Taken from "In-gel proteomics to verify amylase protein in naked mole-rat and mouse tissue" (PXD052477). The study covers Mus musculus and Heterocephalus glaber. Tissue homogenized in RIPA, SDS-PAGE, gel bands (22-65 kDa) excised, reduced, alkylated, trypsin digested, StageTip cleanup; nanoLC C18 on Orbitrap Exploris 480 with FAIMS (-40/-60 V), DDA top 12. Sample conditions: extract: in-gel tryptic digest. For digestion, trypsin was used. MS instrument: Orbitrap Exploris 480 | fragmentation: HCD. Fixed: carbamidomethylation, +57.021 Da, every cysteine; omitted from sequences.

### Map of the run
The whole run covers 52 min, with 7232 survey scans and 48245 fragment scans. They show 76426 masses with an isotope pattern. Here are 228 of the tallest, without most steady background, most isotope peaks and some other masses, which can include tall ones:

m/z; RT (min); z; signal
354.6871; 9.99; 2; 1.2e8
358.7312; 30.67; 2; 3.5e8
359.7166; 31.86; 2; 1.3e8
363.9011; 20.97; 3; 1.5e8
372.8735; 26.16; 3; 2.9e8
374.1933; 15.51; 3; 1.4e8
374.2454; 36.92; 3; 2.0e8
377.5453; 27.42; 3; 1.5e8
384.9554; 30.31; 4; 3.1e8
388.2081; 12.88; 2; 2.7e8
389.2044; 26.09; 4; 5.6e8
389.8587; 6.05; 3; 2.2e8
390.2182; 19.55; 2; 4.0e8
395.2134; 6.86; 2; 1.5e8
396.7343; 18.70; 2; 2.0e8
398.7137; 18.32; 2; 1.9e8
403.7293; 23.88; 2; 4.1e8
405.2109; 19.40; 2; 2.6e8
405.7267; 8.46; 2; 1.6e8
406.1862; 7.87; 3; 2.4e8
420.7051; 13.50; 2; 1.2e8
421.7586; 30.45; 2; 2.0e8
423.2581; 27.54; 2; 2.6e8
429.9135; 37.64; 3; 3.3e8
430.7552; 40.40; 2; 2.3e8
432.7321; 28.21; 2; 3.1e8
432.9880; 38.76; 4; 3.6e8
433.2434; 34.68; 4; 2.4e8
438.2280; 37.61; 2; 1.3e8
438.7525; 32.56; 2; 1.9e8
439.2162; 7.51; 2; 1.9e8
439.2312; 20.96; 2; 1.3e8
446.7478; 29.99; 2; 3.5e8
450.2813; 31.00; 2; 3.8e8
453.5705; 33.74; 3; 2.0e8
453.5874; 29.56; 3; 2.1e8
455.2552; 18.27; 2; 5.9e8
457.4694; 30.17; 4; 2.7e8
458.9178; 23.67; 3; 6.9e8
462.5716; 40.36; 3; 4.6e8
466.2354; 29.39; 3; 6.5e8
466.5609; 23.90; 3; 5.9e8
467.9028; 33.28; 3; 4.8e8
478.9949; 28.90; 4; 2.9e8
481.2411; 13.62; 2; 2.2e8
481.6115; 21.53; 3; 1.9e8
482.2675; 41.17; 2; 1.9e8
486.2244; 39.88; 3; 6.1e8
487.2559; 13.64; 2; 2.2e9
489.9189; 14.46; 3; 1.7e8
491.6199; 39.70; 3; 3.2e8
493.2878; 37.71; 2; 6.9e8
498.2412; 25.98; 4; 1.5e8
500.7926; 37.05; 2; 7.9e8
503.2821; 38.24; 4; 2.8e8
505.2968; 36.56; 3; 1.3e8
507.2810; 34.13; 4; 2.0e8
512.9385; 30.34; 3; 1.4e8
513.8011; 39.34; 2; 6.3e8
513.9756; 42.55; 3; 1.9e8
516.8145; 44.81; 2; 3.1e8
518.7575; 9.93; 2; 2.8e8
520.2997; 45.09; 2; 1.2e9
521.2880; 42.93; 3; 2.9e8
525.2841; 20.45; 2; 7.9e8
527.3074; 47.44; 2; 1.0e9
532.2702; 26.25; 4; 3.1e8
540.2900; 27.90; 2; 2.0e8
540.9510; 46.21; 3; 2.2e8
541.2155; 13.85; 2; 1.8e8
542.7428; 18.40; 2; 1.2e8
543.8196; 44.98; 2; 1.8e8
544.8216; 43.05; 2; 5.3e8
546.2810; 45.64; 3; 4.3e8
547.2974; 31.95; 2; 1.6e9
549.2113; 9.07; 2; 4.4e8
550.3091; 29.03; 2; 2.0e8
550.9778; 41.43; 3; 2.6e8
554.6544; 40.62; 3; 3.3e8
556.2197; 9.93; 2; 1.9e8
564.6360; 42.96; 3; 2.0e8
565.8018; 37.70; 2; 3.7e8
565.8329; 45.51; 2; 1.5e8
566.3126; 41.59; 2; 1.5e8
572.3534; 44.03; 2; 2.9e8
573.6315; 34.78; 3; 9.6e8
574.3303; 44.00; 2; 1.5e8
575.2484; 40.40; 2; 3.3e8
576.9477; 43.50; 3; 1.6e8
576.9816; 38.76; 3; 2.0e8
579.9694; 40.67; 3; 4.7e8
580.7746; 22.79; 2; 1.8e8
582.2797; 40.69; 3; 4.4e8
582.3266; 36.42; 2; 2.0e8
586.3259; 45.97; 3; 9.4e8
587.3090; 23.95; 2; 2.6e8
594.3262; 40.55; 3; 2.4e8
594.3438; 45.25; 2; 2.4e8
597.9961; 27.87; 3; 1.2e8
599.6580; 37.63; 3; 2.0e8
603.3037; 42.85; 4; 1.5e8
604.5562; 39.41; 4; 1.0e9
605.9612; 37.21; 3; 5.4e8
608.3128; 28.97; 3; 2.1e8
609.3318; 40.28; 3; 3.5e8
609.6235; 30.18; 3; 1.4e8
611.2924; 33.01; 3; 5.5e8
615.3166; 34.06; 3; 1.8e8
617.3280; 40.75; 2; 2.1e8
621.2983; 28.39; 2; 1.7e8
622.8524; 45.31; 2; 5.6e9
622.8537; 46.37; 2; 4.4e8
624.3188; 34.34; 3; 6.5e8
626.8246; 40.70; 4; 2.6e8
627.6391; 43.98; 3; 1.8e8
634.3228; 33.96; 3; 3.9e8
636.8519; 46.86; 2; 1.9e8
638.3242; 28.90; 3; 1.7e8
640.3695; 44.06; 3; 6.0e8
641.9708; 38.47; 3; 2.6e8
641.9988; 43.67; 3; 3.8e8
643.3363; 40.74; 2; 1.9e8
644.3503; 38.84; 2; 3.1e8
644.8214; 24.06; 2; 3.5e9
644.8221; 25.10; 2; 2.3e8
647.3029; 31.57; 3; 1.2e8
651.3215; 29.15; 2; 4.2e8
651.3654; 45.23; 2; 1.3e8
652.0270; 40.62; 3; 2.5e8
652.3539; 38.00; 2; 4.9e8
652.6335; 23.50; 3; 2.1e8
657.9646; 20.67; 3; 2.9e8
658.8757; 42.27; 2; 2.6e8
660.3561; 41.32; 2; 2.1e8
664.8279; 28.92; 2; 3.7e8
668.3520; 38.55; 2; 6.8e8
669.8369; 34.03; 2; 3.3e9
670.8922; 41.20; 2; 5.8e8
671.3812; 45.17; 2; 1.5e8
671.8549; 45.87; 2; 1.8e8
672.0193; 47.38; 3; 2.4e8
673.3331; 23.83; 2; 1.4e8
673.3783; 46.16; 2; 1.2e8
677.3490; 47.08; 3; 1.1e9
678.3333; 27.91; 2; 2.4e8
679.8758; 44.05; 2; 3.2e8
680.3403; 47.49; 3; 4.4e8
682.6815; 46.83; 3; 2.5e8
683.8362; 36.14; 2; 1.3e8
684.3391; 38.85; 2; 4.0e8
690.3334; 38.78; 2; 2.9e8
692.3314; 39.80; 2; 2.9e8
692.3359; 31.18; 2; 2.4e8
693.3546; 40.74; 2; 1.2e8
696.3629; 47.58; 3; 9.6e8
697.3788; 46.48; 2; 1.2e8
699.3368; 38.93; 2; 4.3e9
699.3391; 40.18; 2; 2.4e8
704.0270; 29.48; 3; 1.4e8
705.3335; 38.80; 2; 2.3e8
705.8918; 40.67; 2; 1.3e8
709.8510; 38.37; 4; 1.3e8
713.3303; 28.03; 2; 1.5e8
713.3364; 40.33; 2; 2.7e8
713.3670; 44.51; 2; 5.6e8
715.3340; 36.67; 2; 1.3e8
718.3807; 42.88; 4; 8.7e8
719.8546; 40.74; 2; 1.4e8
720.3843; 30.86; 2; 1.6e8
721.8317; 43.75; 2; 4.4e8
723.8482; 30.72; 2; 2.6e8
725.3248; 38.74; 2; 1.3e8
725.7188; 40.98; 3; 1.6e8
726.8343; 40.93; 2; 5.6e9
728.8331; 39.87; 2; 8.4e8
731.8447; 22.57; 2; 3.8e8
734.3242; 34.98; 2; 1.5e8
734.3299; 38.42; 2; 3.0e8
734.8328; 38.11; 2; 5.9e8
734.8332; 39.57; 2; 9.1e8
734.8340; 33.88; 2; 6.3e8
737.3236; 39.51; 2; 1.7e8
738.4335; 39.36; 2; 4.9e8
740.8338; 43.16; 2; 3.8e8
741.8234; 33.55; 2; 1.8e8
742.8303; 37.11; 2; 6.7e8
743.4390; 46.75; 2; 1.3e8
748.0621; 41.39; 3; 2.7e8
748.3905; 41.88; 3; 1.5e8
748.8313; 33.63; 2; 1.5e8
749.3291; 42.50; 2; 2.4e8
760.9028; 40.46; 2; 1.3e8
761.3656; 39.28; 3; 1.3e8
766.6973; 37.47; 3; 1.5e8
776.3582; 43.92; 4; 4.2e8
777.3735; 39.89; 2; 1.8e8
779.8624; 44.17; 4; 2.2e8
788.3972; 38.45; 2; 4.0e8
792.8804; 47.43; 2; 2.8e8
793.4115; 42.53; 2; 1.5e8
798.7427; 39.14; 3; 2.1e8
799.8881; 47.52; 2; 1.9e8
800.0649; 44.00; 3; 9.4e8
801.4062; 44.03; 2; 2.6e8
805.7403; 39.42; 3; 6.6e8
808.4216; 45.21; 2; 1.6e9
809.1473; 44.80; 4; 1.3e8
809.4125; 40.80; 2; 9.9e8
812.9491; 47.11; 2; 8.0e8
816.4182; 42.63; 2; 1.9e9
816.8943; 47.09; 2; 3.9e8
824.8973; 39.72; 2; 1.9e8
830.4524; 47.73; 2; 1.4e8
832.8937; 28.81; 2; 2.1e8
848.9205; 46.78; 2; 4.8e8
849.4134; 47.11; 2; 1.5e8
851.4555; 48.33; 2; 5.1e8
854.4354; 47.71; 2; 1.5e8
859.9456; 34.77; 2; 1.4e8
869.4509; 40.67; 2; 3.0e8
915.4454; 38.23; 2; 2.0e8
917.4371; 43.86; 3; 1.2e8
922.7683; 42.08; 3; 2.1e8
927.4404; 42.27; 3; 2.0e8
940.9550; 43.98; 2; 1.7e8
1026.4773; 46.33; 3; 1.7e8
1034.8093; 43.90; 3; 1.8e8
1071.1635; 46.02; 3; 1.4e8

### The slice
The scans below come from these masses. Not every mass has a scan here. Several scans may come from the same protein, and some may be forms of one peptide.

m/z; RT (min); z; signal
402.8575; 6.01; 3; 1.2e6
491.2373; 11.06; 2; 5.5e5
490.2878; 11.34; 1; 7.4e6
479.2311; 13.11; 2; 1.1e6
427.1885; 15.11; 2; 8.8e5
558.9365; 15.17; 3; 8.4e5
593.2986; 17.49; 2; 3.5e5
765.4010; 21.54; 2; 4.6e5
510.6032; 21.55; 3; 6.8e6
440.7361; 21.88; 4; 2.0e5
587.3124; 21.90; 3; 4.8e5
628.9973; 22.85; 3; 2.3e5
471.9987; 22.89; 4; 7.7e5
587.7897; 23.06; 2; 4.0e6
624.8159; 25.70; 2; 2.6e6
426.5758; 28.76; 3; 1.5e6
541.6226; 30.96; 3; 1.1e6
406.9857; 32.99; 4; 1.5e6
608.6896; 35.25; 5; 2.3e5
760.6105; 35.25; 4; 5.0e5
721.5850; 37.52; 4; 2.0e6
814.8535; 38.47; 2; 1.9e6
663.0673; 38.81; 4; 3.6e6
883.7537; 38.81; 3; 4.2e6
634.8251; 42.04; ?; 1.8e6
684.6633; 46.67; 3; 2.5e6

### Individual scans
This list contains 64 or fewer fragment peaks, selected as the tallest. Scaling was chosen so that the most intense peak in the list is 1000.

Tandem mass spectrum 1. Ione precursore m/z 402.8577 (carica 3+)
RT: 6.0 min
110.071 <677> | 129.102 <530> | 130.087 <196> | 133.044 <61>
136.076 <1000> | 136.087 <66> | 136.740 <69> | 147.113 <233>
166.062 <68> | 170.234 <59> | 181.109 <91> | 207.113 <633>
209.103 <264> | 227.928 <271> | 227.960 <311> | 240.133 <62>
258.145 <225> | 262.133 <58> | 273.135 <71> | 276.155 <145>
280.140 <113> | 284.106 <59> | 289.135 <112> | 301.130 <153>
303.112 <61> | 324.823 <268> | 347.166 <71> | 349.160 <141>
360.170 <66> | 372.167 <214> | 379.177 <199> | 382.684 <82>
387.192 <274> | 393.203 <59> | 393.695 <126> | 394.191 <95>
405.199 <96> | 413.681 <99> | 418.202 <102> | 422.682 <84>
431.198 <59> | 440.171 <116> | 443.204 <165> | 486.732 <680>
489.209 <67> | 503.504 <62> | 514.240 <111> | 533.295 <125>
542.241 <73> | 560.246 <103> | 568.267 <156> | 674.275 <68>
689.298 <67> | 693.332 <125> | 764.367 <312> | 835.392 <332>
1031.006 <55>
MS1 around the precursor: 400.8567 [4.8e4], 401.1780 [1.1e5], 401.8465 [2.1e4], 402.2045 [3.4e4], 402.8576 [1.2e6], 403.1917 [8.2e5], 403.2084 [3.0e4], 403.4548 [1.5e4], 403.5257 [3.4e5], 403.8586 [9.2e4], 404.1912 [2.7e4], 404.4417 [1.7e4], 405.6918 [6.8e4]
Rank 1: AYHAACKEEK
Match probability: 99%
Alternatives: nothing close
Ion assignments:
y1 +K: 147.11
y2 +E: 276.16
y3 +E: 405.20
y4 +K: 533.30
y5 +C: 693.33
y5++: 347.17
y6 +A: 764.37
y6++: 382.68
y7 +A: 835.39
y7++: 418.20
y8++ +H: 486.73
y8+++: 324.82
y9++ +Y: 568.27
y9+++: 379.18
b3 +AYH: 372.17
b4 +A: 443.20
b5 +A: 514.24
b6 +C: 674.28
y1-H2O: 129.10
y1-NH3: 130.09
y2-H2O: 258.15
y3-H2O: 387.19
a2: 207.11
internal HA-CO: 181.11
internal HA: 209.10
internal YH-CO: 273.14
internal HAA: 280.14
internal CK: 289.14
internal YH: 301.13
internal AAC: 303.11
internal ACK: 360.17
internal HAAC: 440.17
internal ACKE: 489.21
imm. H: 110.07
imm. C(cam): 133.04
imm. Y: 136.08

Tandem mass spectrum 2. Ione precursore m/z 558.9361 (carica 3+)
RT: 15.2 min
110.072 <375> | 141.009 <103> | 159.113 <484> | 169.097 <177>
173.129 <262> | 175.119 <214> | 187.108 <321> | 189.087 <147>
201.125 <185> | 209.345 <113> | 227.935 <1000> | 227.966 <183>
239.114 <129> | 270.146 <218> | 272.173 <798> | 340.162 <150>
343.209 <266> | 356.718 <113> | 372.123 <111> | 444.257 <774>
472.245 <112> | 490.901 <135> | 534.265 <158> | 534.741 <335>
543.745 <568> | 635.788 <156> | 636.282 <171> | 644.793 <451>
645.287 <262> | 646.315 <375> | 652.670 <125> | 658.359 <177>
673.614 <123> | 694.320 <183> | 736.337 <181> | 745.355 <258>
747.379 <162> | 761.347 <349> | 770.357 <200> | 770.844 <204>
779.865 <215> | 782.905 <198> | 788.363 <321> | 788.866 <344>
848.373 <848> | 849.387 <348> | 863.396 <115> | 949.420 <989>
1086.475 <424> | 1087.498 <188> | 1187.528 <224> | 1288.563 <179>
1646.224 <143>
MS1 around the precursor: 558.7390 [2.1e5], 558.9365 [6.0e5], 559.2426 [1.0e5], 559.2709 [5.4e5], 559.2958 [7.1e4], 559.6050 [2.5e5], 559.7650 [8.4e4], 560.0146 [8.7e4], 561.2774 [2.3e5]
Rank 1: VSTVTTHTSDSDTPAR
Match probability: 99%
Alternatives: nothing close
Ion assignments:
y1 +R: 175.12
y3 +PA: 343.21
y4 +T: 444.26
y6 +SD: 646.32
y7 +D: 761.35
y8 +S: 848.37
y9 +T: 949.42
y10 +H: 1086.48
y10++: 543.75
y11 +T: 1187.53
y12 +T: 1288.56
y12++: 644.79
y13++ +V: 694.32
y15++ +ST: 788.36
b2 +VS: 187.11
y10-H2O++: 534.74
y12-H2O++: 635.79
y12-NH3++: 636.28
y14-NH3++: 736.34
b2-H2O: 169.10
b3-H2O: 270.15
a2: 159.11
internal TV-CO: 173.13
internal ST: 189.09
internal TV: 201.13
internal TH: 239.11
internal TTH: 340.16
imm. H: 110.07
y15++ M+1: 788.87

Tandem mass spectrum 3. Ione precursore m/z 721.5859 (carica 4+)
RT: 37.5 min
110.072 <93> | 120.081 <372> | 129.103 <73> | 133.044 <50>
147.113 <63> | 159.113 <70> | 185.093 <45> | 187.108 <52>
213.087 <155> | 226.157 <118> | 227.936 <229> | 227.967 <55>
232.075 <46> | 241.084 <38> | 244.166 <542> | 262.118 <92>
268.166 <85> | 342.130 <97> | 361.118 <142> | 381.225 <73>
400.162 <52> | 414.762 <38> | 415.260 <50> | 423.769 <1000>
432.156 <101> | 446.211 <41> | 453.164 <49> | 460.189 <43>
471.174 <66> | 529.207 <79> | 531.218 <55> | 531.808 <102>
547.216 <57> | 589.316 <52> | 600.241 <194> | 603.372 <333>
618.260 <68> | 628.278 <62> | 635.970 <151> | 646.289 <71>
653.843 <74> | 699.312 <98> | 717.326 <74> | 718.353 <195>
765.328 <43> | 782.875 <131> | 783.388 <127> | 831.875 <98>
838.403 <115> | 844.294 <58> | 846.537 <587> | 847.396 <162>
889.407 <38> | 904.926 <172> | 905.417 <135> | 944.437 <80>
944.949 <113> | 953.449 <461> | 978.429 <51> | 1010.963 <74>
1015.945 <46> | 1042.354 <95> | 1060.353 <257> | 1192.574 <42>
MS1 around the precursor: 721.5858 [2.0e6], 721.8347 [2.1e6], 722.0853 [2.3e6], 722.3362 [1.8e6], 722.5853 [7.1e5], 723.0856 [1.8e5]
Rank 1: VSVCAEAFNPDEEEEDTDPRVIHPK
Match probability: 99%
Alternatives: nothing close
Ion assignments:
y1 +K: 147.11
y2 +P: 244.17
y3 +H: 381.23
y7: 846.54
y7++: 423.77
y9++ +TD: 531.81
y10++ +D: 589.32
y11++ +E: 653.84
y12++ +E: 718.35
y13++ +E: 782.88
y14++ +E: 847.40
y15++ +D: 904.93
y16++ +P: 953.45
y16+++: 635.97
b2 +VS: 187.11
b4 +VC: 446.21
b6 +AE: 646.29
b7 +A: 717.33
b9 +FN: 978.43
y1-H2O: 129.10
y2-H2O: 226.16
y7-NH3++: 415.26
y14-H2O++: 838.40
y16-H2O++: 944.44
b3-H2O: 268.17
b6-H2O: 628.28
b7-H2O: 699.31
a2: 159.11
internal PD-CO: 185.09
internal PD: 213.09
internal CA: 232.08
internal FN: 262.12
internal PDE: 342.13
internal CAE: 361.12
internal CAEA: 432.16
internal VCAE: 460.19
internal PDEE: 471.17
internal PRVIH: 603.37
imm. H: 110.07
imm. F: 120.08
imm. C(cam): 133.04

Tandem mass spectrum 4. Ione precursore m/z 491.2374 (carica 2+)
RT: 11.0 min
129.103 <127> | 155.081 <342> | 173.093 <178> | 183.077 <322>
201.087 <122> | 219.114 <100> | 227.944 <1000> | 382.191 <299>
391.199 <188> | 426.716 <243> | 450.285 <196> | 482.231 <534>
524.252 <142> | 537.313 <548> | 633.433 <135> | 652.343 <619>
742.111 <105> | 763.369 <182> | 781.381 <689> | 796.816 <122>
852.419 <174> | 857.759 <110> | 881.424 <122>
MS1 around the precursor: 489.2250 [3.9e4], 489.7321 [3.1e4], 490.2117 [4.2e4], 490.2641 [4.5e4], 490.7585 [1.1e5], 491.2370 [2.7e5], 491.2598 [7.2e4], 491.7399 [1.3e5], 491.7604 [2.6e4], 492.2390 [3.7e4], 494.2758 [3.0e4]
Rank 1: EAEDSFRK
Match probability: 95%
Alternatives: nothing close
Ion assignments:
y3 +FRK: 450.29
y4 +S: 537.31
y5 +D: 652.34
y6 +E: 781.38
y6++: 391.20
y7 +A: 852.42
y7++: 426.72
b2 +EA: 201.09
y1-H2O: 129.10
y6-H2O: 763.37
y6-H2O++: 382.19
b2-H2O: 183.08
a2: 173.09
prec-H2O++: 482.23

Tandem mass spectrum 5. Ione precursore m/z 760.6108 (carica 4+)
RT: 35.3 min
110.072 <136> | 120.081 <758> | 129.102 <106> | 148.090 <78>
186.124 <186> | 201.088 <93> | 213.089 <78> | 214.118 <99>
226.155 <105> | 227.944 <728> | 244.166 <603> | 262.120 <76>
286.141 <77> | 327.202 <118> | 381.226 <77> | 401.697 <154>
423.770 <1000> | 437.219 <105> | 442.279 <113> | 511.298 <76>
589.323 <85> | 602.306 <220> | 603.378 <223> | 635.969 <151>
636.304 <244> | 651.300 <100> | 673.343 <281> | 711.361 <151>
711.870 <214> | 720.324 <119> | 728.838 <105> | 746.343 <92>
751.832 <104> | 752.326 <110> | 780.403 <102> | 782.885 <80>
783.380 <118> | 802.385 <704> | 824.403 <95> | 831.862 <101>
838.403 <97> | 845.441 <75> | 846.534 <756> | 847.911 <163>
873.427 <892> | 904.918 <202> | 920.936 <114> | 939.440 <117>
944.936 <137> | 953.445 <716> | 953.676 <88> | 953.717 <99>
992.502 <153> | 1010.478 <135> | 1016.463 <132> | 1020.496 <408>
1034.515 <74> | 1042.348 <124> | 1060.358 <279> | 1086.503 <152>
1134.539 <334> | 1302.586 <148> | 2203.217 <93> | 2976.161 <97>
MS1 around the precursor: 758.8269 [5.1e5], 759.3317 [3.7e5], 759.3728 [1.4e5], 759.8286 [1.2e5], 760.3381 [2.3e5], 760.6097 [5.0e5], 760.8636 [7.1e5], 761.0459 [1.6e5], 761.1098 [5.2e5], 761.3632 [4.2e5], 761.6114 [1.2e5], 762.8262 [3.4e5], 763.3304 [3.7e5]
Relative to scan 3, this peptide measures about 156.10 Da heavier. Recurring here: that scan's y3, y7, y7++, y10++, y13++, y15++, y16++ and y16+++. Moved by the same mass: scan 3's b4 to 602.31 (b5 here), b6 to 802.39 (b7 here), b7 to 873.43 (b8 here), b9 to 1134.54 (b10 here).
Rank 1: RVSVCAEAFNPDEEEEDTDPRVIHPK
Match probability: 99%
Alternatives: nothing close
Ion assignments:
y2 +PK: 244.17
y3 +H: 381.23
y7: 846.53
y7++: 423.77
y10++ +DTD: 589.32
y13++ +EEE: 782.89
y15++ +DE: 904.92
y16++ +P: 953.45
y16+++: 635.97
y17++ +N: 1010.48
b4: 442.28
b5 +C: 602.31
b6 +A: 673.34
b7 +E: 802.39
b7++: 401.70
b8 +A: 873.43
b8++: 437.22
b9 +F: 1020.50
b10 +N: 1134.54
y1-H2O: 129.10
y2-H2O: 226.16
y14-H2O++: 838.40
y16-NH3++: 944.94
b2-NH3++: 120.08
a9: 992.50
internal AE: 201.09
internal PD: 213.09
internal FN: 262.12
internal PRVIH: 603.38
imm. H: 110.07
y16+++ M+1: 636.30
y13++ M+1: 783.38

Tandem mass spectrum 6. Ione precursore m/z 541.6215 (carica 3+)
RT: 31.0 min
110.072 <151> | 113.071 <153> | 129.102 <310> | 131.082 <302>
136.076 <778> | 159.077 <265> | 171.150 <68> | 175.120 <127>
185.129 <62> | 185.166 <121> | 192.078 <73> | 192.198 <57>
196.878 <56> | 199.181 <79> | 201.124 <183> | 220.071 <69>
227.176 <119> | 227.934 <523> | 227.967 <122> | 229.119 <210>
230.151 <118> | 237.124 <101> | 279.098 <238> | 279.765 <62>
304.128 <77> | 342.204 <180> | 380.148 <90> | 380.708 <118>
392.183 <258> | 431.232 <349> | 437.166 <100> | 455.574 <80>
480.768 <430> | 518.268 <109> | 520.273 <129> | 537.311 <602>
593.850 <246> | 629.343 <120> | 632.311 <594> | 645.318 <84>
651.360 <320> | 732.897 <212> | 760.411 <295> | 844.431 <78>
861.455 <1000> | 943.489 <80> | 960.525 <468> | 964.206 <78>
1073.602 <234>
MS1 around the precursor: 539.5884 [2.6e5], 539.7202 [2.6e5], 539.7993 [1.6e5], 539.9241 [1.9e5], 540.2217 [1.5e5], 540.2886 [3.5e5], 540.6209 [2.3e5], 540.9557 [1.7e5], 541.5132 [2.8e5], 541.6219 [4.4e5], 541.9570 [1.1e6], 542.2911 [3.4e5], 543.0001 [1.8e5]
Rank 1: GTYDILVTKNNQTR
Match probability: 99%
Alternatives: nothing close
Ion assignments:
y1 +R: 175.12
y4 +NQT: 518.27
y5 +N: 632.31
y6 +K: 760.41
y6++: 380.71
y7 +T: 861.46
y7++: 431.23
y8 +V: 960.53
y8++: 480.77
y9 +L: 1073.60
y9++: 537.31
y10++ +I: 593.85
y11++ +D: 651.36
y12++ +Y: 732.90
b2 +GT: 159.08
b4 +YD: 437.17
y7-NH3: 844.43
y8-NH3: 943.49
b3-H2O: 304.13
b6-H2O: 645.32
a2: 131.08
internal IL-CO: 199.18
internal VT: 201.12
internal IL: 227.18
internal DI: 229.12
internal TK: 230.15
internal YD: 279.10
internal DIL: 342.20
internal TYD: 380.15
internal YDI: 392.18
imm. Y: 136.08

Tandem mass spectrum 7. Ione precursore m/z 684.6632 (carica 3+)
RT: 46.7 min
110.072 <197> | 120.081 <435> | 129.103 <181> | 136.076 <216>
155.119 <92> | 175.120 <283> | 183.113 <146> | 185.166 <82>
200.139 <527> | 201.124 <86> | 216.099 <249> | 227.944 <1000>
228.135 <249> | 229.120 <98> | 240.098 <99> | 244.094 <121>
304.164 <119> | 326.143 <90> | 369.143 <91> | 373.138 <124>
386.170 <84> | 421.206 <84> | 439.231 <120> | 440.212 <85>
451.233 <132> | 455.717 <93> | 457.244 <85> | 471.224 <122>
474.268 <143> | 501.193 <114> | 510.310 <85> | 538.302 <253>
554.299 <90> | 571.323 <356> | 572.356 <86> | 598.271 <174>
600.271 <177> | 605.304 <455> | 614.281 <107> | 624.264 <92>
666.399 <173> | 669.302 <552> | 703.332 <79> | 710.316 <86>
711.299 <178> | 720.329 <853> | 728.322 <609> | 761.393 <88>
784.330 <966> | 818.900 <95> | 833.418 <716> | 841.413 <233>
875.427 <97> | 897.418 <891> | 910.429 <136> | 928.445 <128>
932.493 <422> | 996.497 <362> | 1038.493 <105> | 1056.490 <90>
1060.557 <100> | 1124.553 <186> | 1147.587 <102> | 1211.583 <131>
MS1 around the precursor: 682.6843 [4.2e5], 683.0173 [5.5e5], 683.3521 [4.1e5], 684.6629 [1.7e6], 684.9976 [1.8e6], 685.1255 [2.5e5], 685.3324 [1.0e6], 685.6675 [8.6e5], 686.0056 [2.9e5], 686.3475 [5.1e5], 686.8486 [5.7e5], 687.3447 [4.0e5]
Rank 1: NLDQEQLSQVLDAM[Oxidation]FER
Match probability: 99%
Alternatives: nothing close
Ion assignments:
y1 +R: 175.12
y2 +E: 304.16
y3 +F: 451.23
y4 +M[Oxidation]: 598.27
y5 +A: 669.30
y6 +D: 784.33
y7 +L: 897.42
y8 +V: 996.50
y9 +Q: 1124.55
y10 +S: 1211.58
b2 +NL: 228.14
b4 +DQ: 471.22
b5 +E: 600.27
b6 +Q: 728.32
b7 +L: 841.41
b8 +S: 928.45
b9 +Q: 1056.49
y5-CH4SO: 605.30
y7-CH4SO: 833.42
y7-H2O++: 440.21
y8-CH4SO: 932.49
y9-CH4SO: 1060.56
y10-CH4SO: 1147.59
b3-NH3: 326.14
b6-H2O: 710.32
b6-NH3: 711.30
b8-H2O: 910.43
b9-H2O: 1038.49
a2: 200.14
internal LS-H2O: 183.11
internal LS: 201.12
internal SQ: 216.10
internal LD: 229.12
internal DQ: 244.09
internal DQE: 373.14
internal QEQ: 386.17
internal QLSQ: 457.24
imm. F: 120.08

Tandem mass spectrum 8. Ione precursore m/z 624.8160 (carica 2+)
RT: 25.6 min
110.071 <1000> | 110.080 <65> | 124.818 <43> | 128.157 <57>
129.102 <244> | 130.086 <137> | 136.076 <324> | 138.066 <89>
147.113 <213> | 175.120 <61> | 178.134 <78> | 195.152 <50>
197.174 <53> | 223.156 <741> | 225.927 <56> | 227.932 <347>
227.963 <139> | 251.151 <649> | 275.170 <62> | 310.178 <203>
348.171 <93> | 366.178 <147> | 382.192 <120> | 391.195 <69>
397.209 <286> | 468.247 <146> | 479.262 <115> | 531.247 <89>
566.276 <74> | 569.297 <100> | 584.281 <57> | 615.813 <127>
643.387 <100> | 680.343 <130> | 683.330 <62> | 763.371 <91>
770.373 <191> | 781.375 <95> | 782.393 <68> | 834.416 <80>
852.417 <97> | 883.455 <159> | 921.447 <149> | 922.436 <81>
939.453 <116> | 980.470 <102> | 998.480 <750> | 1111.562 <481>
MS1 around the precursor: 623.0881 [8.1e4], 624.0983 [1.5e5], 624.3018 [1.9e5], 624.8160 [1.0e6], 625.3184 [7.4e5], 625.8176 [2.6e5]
Rank 1: HLDLSNTASYK
Match probability: 99%
Alternatives: nothing close
Ion assignments:
y1 +K: 147.11
y2 +Y: 310.18
y3 +S: 397.21
y4 +A: 468.25
y5 +T: 569.30
y6 +N: 683.33
y7 +S: 770.37
y8 +L: 883.46
y9 +D: 998.48
y10 +L: 1111.56
b2 +HL: 251.15
b3 +D: 366.18
b4 +L: 479.26
b6 +SN: 680.34
b7 +T: 781.38
b7++: 391.20
b8 +A: 852.42
b9 +S: 939.45
y1-H2O: 129.10
y1-NH3: 130.09
y9-H2O: 980.47
b3-H2O: 348.17
b7-H2O: 763.37
b7-H2O++: 382.19
b8-H2O: 834.42
b9-H2O: 921.45
b9-NH3: 922.44
a2: 223.16
prec-H2O++: 615.81
imm. H: 110.07
imm. Y: 136.08

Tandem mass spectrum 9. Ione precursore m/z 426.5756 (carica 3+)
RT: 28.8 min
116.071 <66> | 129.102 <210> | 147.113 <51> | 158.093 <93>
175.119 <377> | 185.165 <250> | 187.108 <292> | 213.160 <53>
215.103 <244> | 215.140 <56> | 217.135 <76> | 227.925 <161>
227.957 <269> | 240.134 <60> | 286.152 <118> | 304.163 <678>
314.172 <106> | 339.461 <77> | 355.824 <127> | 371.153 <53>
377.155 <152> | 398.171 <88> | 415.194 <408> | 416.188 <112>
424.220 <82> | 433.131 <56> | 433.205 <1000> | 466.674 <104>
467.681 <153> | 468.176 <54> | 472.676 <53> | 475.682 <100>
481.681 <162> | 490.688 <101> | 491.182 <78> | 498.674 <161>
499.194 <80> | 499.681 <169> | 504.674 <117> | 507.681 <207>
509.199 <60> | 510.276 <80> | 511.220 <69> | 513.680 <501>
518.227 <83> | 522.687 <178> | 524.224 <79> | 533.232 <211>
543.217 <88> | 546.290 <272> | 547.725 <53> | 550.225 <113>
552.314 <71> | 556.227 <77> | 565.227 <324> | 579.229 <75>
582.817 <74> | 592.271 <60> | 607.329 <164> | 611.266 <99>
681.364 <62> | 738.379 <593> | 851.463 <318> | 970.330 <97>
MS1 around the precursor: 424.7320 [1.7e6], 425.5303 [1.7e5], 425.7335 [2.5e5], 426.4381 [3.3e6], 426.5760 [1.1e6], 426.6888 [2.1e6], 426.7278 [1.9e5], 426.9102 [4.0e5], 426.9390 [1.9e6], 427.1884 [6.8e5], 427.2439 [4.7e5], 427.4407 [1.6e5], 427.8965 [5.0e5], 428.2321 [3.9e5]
Rank 1: IVDVIGEKNYK
Match probability: 90%
Alternatives: nothing close
Ion assignments:
y1 +K: 147.11
y3 +NY: 424.22
y4 +K: 552.31
y5 +E: 681.36
y6 +G: 738.38
y7 +I: 851.46
y10++ +VDV: 582.82
b2 +IV: 213.16
y1-H2O: 129.10
a2: 185.17

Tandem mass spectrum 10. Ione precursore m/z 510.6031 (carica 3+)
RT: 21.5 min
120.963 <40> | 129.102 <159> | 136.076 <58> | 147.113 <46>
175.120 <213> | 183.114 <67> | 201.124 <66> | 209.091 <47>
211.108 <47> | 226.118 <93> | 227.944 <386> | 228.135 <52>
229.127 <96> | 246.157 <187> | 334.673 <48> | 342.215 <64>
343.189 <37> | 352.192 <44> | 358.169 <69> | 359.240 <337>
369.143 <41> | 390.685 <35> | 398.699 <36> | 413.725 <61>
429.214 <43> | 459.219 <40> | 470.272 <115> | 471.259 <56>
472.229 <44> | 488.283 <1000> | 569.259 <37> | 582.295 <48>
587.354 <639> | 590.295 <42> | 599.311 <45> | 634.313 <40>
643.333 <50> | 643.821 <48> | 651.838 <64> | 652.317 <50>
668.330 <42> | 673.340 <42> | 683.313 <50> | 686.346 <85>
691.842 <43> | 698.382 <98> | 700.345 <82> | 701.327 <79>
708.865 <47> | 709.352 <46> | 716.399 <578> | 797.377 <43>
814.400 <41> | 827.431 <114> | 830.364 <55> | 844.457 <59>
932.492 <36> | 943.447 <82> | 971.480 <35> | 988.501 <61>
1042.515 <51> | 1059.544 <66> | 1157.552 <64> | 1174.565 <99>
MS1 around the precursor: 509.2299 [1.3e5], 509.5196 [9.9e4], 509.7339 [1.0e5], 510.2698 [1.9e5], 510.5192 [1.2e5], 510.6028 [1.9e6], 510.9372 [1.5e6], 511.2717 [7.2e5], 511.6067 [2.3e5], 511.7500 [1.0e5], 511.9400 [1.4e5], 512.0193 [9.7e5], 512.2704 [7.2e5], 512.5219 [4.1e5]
Rank 1: INKDAGSQEVEIAR
Match probability: 99%
Alternatives: nothing close
Ion assignments:
y1 +R: 175.12
y2 +A: 246.16
y3 +I: 359.24
y4 +E: 488.28
y5 +V: 587.35
y6 +E: 716.40
y7 +Q: 844.46
y9 +GS: 988.50
y10 +A: 1059.54
y11 +D: 1174.57
y12++ +K: 651.84
y13++ +N: 708.87
b2 +IN: 228.14
b4 +KD: 471.26
b6 +AG: 599.31
b7 +S: 686.35
b8 +Q: 814.40
b9 +E: 943.45
b9++: 472.23
b10 +V: 1042.52
y2-NH3: 229.13
y3-NH3: 342.22
y4-H2O: 470.27
y6-H2O: 698.38
y7-NH3: 827.43
y7-H2O++: 413.73
y9-NH3: 971.48
y11-NH3: 1157.55
y12-NH3++: 643.33
y13-NH3++: 700.35
b2-NH3: 211.11
b6-NH3: 582.30
b7-H2O: 668.33
b7-H2O++: 334.67
b8-NH3: 797.38
b8-H2O++: 398.70
b12-NH3++: 634.31
internal NKDA: 429.21

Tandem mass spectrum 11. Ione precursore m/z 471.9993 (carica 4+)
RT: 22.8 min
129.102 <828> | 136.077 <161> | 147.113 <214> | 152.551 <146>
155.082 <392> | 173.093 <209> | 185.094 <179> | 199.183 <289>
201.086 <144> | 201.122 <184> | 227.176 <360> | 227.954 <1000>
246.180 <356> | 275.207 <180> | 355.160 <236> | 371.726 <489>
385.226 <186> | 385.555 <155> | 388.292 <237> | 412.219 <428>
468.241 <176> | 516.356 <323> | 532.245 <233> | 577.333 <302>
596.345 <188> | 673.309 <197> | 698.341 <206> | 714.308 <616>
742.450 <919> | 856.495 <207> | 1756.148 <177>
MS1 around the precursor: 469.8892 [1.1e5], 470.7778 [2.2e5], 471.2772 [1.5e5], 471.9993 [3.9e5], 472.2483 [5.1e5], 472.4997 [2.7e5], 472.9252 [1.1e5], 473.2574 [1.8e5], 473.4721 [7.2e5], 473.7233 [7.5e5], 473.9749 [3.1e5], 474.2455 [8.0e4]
Rank 1: EANSKSDPSLNPEQLKK
Match probability: 99%
Alternatives: nothing close
Ion assignments:
y1 +K: 147.11
y2 +K: 275.21
y3 +L: 388.29
y4 +Q: 516.36
y6 +PE: 742.45
y6++: 371.73
y7 +N: 856.50
y10++ +PSL: 577.33
y10+++: 385.23
b2 +EA: 201.09
y1-H2O: 129.10
b7-H2O: 714.31
a2: 173.09
internal PS: 185.09
internal SL: 201.12
internal PEQ: 355.16
internal PSLN: 412.22
internal PEQLK: 596.35

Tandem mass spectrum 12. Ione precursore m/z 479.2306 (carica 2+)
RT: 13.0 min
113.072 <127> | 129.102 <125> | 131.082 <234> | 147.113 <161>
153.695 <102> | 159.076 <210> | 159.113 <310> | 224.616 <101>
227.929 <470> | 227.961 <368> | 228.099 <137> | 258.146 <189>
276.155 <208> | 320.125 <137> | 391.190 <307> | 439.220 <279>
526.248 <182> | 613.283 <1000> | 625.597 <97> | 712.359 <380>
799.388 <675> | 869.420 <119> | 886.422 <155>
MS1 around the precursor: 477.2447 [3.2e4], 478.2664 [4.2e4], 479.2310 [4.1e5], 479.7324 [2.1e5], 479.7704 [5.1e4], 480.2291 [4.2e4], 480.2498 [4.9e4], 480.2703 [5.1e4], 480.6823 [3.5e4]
Rank 1: ASSVSSYEK
Match probability: 99%
Alternatives: nothing close
Ion assignments:
y1 +K: 147.11
y2 +E: 276.16
y3 +Y: 439.22
y4 +S: 526.25
y5 +S: 613.28
y6 +V: 712.36
y7 +S: 799.39
y8 +S: 886.42
b2 +AS: 159.08
y1-H2O: 129.10
y2-H2O: 258.15
y7-H2O++: 391.19
b3-H2O: 228.10
a2: 131.08

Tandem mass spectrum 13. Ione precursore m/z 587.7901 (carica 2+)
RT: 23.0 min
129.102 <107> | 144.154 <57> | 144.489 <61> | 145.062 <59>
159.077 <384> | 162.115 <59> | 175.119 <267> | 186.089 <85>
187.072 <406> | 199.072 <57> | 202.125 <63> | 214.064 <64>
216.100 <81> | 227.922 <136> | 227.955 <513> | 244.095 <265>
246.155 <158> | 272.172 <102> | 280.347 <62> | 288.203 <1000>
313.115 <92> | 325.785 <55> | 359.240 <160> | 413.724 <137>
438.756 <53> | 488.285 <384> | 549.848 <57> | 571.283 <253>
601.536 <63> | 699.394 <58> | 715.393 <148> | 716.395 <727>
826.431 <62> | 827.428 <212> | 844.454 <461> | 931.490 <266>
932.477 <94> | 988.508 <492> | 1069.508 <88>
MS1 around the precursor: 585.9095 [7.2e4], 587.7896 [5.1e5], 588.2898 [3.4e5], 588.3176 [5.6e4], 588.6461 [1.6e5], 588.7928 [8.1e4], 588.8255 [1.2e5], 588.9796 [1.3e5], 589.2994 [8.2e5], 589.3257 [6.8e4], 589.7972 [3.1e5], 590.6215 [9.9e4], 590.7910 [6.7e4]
Relative to scan 10, the neutral mass is about 355.22 Da lighter. The peaks in common include that scan's y1, y2, y3, y4, y6, y7 and y9. Shifted by that mass: scan 10's b6 to 244.10 (b3 here).
Rank 1: DAGSQEVEIAR
Match probability: 99%
Alternatives: nothing close
Ion assignments:
y1 +R: 175.12
y2 +A: 246.16
y3 +I: 359.24
y4 +E: 488.29
y6 +EV: 716.40
y7 +Q: 844.45
y8 +S: 931.49
y9 +G: 988.51
b2 +DA: 187.07
b3 +G: 244.10
y7-NH3: 827.43
y7-H2O++: 413.72
b4-H2O: 313.12
a2: 159.08
a3: 216.10
internal GS: 145.06

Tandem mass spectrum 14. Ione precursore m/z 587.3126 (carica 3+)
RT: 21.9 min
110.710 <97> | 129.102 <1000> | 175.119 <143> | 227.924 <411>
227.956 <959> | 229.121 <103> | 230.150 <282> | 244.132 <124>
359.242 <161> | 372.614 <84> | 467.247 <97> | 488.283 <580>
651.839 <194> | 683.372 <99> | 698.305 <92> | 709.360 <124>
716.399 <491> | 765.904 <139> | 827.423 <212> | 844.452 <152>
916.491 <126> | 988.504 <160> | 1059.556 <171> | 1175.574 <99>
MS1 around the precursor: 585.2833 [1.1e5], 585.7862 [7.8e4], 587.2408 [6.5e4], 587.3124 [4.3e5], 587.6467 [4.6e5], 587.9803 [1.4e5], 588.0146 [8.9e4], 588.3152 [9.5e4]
Against scan 10, this peptide measures about 230.13 Da heavier. The peaks in common include scan 10's y1, y3, y4, y6, y7, y9, y10 and y12++. Shifted by that mass: scan 10's b7 to 916.49 (b9 here).
Rank 1: TKIN[Deamidated]KDAGSQEVEIAR
Match probability: 98%
Alternatives: nothing close
Ion assignments:
y1 +R: 175.12
y3 +IA: 359.24
y4 +E: 488.28
y6 +EV: 716.40
y7 +Q: 844.45
y9 +GS: 988.50
y10 +A: 1059.56
y12++ +KD: 651.84
y13++ +N[Deamidated]: 709.36
y14++ +I: 765.90
b2 +TK: 230.15
b9: 916.49
y7-NH3: 827.42
b6-H2O: 683.37
internal IN[Deamidated]: 229.12
internal N[Deamidated]K: 244.13

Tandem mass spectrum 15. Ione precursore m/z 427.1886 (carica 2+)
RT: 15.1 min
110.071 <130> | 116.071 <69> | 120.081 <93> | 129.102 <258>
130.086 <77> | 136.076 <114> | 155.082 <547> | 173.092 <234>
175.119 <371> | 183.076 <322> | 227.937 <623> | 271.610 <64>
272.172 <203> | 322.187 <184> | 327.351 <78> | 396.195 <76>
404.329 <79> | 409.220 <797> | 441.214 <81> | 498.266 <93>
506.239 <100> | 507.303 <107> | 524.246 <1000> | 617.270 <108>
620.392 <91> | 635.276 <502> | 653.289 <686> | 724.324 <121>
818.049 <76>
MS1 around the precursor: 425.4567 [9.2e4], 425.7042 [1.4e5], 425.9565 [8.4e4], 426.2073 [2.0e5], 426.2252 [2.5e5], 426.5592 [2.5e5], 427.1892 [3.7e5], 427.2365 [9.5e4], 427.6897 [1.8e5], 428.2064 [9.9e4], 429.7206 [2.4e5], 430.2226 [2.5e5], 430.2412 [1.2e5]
Compared with scan 4, the neutral mass is about 128.10 Da lighter. Shifted by that mass: that scan's y3 to 322.19 (y2 here), y4 to 409.22 (y3 here), y5 to 524.25 (y4 here), y6 to 653.29 (y5 here), y7 to 724.32 (y6 here).
Rank 1: EAEDSFR
Match probability: 99%
Alternatives: nothing close
Ion assignments:
y1 +R: 175.12
y2 +F: 322.19
y3 +S: 409.22
y4 +D: 524.25
y5 +E: 653.29
y6 +A: 724.32
y4-H2O: 506.24
y5-H2O: 635.28
b2-H2O: 183.08
a2: 173.09
imm. F: 120.08

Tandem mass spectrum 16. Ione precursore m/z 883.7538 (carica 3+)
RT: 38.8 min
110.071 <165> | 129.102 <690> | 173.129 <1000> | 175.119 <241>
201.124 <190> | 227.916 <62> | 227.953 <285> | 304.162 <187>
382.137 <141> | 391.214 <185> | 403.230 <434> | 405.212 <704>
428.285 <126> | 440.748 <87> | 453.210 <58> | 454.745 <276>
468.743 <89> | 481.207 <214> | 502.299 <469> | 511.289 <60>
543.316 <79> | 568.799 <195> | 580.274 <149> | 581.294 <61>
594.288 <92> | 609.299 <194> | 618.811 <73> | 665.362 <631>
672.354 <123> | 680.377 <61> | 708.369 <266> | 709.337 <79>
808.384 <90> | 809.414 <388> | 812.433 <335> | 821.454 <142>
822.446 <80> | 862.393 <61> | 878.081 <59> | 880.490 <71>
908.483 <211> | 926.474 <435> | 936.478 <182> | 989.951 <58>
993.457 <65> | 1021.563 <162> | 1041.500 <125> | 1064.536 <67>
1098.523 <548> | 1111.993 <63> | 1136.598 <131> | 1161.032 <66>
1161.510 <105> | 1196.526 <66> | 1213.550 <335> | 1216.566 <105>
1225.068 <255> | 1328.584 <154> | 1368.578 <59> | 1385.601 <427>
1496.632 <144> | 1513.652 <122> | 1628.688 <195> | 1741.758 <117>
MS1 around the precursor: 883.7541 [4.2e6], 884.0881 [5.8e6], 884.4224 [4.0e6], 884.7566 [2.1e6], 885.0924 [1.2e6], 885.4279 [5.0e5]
Rank 1: TVKVDEHVIDQGDDGDNFYVVER
Match probability: 99%
Alternatives: nothing close
Ion assignments:
y1 +R: 175.12
y2 +E: 304.16
y3 +V: 403.23
y4 +V: 502.30
y5 +Y: 665.36
y6 +F: 812.43
y7 +N: 926.47
y8 +D: 1041.50
y9 +G: 1098.52
y10 +D: 1213.55
y11 +D: 1328.58
y12 +G: 1385.60
y13 +Q: 1513.65
y14 +D: 1628.69
y15 +I: 1741.76
y20++: 1161.03
y21++ +K: 1225.07
b2 +TV: 201.12
b4 +KV: 428.29
b5 +D: 543.32
b6 +E: 672.35
b7 +H: 809.41
b7++: 405.21
b8 +V: 908.48
b8++: 454.75
b9 +I: 1021.56
b9++: 511.29
b10 +D: 1136.60
b10++: 568.80
b16++: 862.39
y10-NH3: 1196.53
y12-NH3: 1368.58
y13-NH3: 1496.63
y21-NH3++: 1216.57
a2: 173.13
a8: 880.49
prec-NH3+++: 878.08
internal DEH: 382.14
internal VDEH: 481.21
imm. H: 110.07

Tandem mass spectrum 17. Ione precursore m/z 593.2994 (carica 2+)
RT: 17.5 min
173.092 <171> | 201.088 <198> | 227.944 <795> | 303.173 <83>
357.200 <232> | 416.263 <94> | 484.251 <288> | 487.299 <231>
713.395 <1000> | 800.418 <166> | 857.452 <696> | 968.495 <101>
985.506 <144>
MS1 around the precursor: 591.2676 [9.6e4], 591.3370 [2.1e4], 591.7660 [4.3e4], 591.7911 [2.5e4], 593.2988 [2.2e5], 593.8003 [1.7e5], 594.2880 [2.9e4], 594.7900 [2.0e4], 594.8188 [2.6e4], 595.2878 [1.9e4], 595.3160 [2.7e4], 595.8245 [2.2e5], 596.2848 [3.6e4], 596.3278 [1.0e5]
Rank 1: AEQGSPEALQR
Match probability: 99%
Alternatives: nothing close
Ion assignments:
y2 +QR: 303.17
y3 +L: 416.26
y4 +A: 487.30
y6 +PE: 713.40
y6++: 357.20
y7 +S: 800.42
y8 +G: 857.45
y9 +Q: 985.51
b2 +AE: 201.09
y9-NH3: 968.50
y9-H2O++: 484.25
a2: 173.09

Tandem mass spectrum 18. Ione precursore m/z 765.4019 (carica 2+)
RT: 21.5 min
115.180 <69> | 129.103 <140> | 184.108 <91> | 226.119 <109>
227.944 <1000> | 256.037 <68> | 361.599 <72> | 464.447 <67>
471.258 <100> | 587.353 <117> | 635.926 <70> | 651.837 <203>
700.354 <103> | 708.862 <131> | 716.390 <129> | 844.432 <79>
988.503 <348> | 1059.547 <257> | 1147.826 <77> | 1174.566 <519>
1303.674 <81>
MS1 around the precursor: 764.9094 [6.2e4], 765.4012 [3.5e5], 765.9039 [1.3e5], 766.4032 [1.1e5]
Same neutral mass as scan 10, in a different charge state and at about the same time. Shared peaks include scan 10's b4, y5, y6, y9, y10, y11, y12++ and y13++.
Rank 1: INKDAGSQEVEIAR
Match probability: 99%
Alternatives: nothing close
Ion assignments:
y5: 587.35
y6 +E: 716.39
y9 +GSQ: 988.50
y10 +A: 1059.55
y11 +D: 1174.57
y12++ +K: 651.84
y13++ +N: 708.86
b4: 471.26
y13-NH3++: 700.35

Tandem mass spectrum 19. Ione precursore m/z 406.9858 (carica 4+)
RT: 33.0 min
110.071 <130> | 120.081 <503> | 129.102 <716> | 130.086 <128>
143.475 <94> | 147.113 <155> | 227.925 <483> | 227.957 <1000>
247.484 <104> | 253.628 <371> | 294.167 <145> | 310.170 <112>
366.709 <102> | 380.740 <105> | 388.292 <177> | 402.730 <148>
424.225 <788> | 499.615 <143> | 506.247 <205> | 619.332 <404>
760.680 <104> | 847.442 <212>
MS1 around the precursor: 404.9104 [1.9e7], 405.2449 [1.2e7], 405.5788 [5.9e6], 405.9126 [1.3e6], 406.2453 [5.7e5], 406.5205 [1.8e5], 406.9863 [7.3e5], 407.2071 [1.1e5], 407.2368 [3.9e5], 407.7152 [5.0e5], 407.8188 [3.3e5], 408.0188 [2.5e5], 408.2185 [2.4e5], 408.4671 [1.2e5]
Rank 1: HRPDLIDFDKLKK
Match probability: 95%
Alternatives: nothing close
Ion assignments:
y1 +K: 147.11
y3 +LK: 388.29
b2 +HR: 294.17
b4 +PD: 506.25
b4++: 253.63
b5 +L: 619.33
b5++: 310.17
b6++ +I: 366.71
b7 +D: 847.44
b7++: 424.23
y1-H2O: 129.10
y1-NH3: 130.09
y6-H2O++: 380.74
prec-NH3++++: 402.73
imm. H: 110.07
imm. F: 120.08

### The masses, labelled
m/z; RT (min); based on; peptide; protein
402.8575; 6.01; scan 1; AYHAACKEEK; Pacsin2
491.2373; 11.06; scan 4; EAEDSFRK; Pacsin2
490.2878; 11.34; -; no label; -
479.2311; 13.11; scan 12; ASSVSSYEK; Pacsin2
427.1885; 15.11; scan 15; EAEDSFR; Pacsin2
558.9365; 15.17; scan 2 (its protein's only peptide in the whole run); VSTVTTHTSDSDTPAR; Clu (rests on one peptide)
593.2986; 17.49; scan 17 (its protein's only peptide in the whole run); AEQGSPEALQR; Ikbkg (rests on one peptide)
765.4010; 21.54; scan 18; INKDAGSQEVEIAR; cAMP-dependent protein kinase type II-alpha regulatory subunit (G5C9G1)
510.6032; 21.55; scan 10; INKDAGSQEVEIAR; cAMP-dependent protein kinase type II-alpha regulatory subunit (G5C9G1)
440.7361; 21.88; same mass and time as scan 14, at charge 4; TKIN[Deamidated]KDAGSQEVEIAR; cAMP-dependent protein kinase type II-alpha regulatory subunit (G5C9G1)
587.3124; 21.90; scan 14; TKIN[Deamidated]KDAGSQEVEIAR; cAMP-dependent protein kinase type II-alpha regulatory subunit (G5C9G1)
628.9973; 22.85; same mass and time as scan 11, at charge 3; EANSKSDPSLNPEQLKK; Pacsin2
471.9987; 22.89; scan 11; EANSKSDPSLNPEQLKK; Pacsin2
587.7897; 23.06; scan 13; DAGSQEVEIAR; cAMP-dependent protein kinase type II-alpha regulatory subunit (G5C9G1)
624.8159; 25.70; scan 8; HLDLSNTASYK; Pacsin2
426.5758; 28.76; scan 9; IVDVIGEKNYK; cAMP-dependent protein kinase type II-alpha regulatory subunit (G5C9G1)
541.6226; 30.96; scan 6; GTYDILVTKNNQTR; cAMP-dependent protein kinase type II-alpha regulatory subunit (G5C9G1)
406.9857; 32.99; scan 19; HRPDLIDFDKLKK; Sptbn1
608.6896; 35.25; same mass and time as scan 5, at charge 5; RVSVCAEAFNPDEEEEDTDPRVIHPK; cAMP-dependent protein kinase type II-alpha regulatory subunit (G5C9G1)
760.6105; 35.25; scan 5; RVSVCAEAFNPDEEEEDTDPRVIHPK; cAMP-dependent protein kinase type II-alpha regulatory subunit (G5C9G1)
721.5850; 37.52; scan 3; VSVCAEAFNPDEEEEDTDPRVIHPK; cAMP-dependent protein kinase type II-alpha regulatory subunit (G5C9G1)
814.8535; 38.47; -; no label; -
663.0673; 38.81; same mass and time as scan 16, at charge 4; TVKVDEHVIDQGDDGDNFYVVER; cAMP-dependent protein kinase type II-alpha regulatory subunit (G5C9G1)
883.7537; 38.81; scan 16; TVKVDEHVIDQGDDGDNFYVVER; cAMP-dependent protein kinase type II-alpha regulatory subunit (G5C9G1)
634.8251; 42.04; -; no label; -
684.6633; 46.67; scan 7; NLDQEQLSQVLDAM[Oxidation]FER; cAMP-dependent protein kinase type II-alpha regulatory subunit (G5C9G1)

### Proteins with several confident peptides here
- Scans 1, 4, 8, 11, 12 and 15: 6 peptides of Protein kinase C and casein kinase substrate in neurons protein 2 isoform X3 (Pacsin2, A0AAX6QXA1, Heterocephalus glaber). These scans cover residues 133-140, 158-167, 173-189, 254-264 and 343-351 of its 447 residues.
- Scans 3, 5, 6, 7, 9, 10, 13, 14, 16 and 18: 9 peptides of cAMP-dependent protein kinase type II-alpha regulatory subunit (LOC101704092, G5C9G1, Heterocephalus glaber). These scans cover residues 88-113, 133-186, 264-274 and 305-320 of its 395 residues.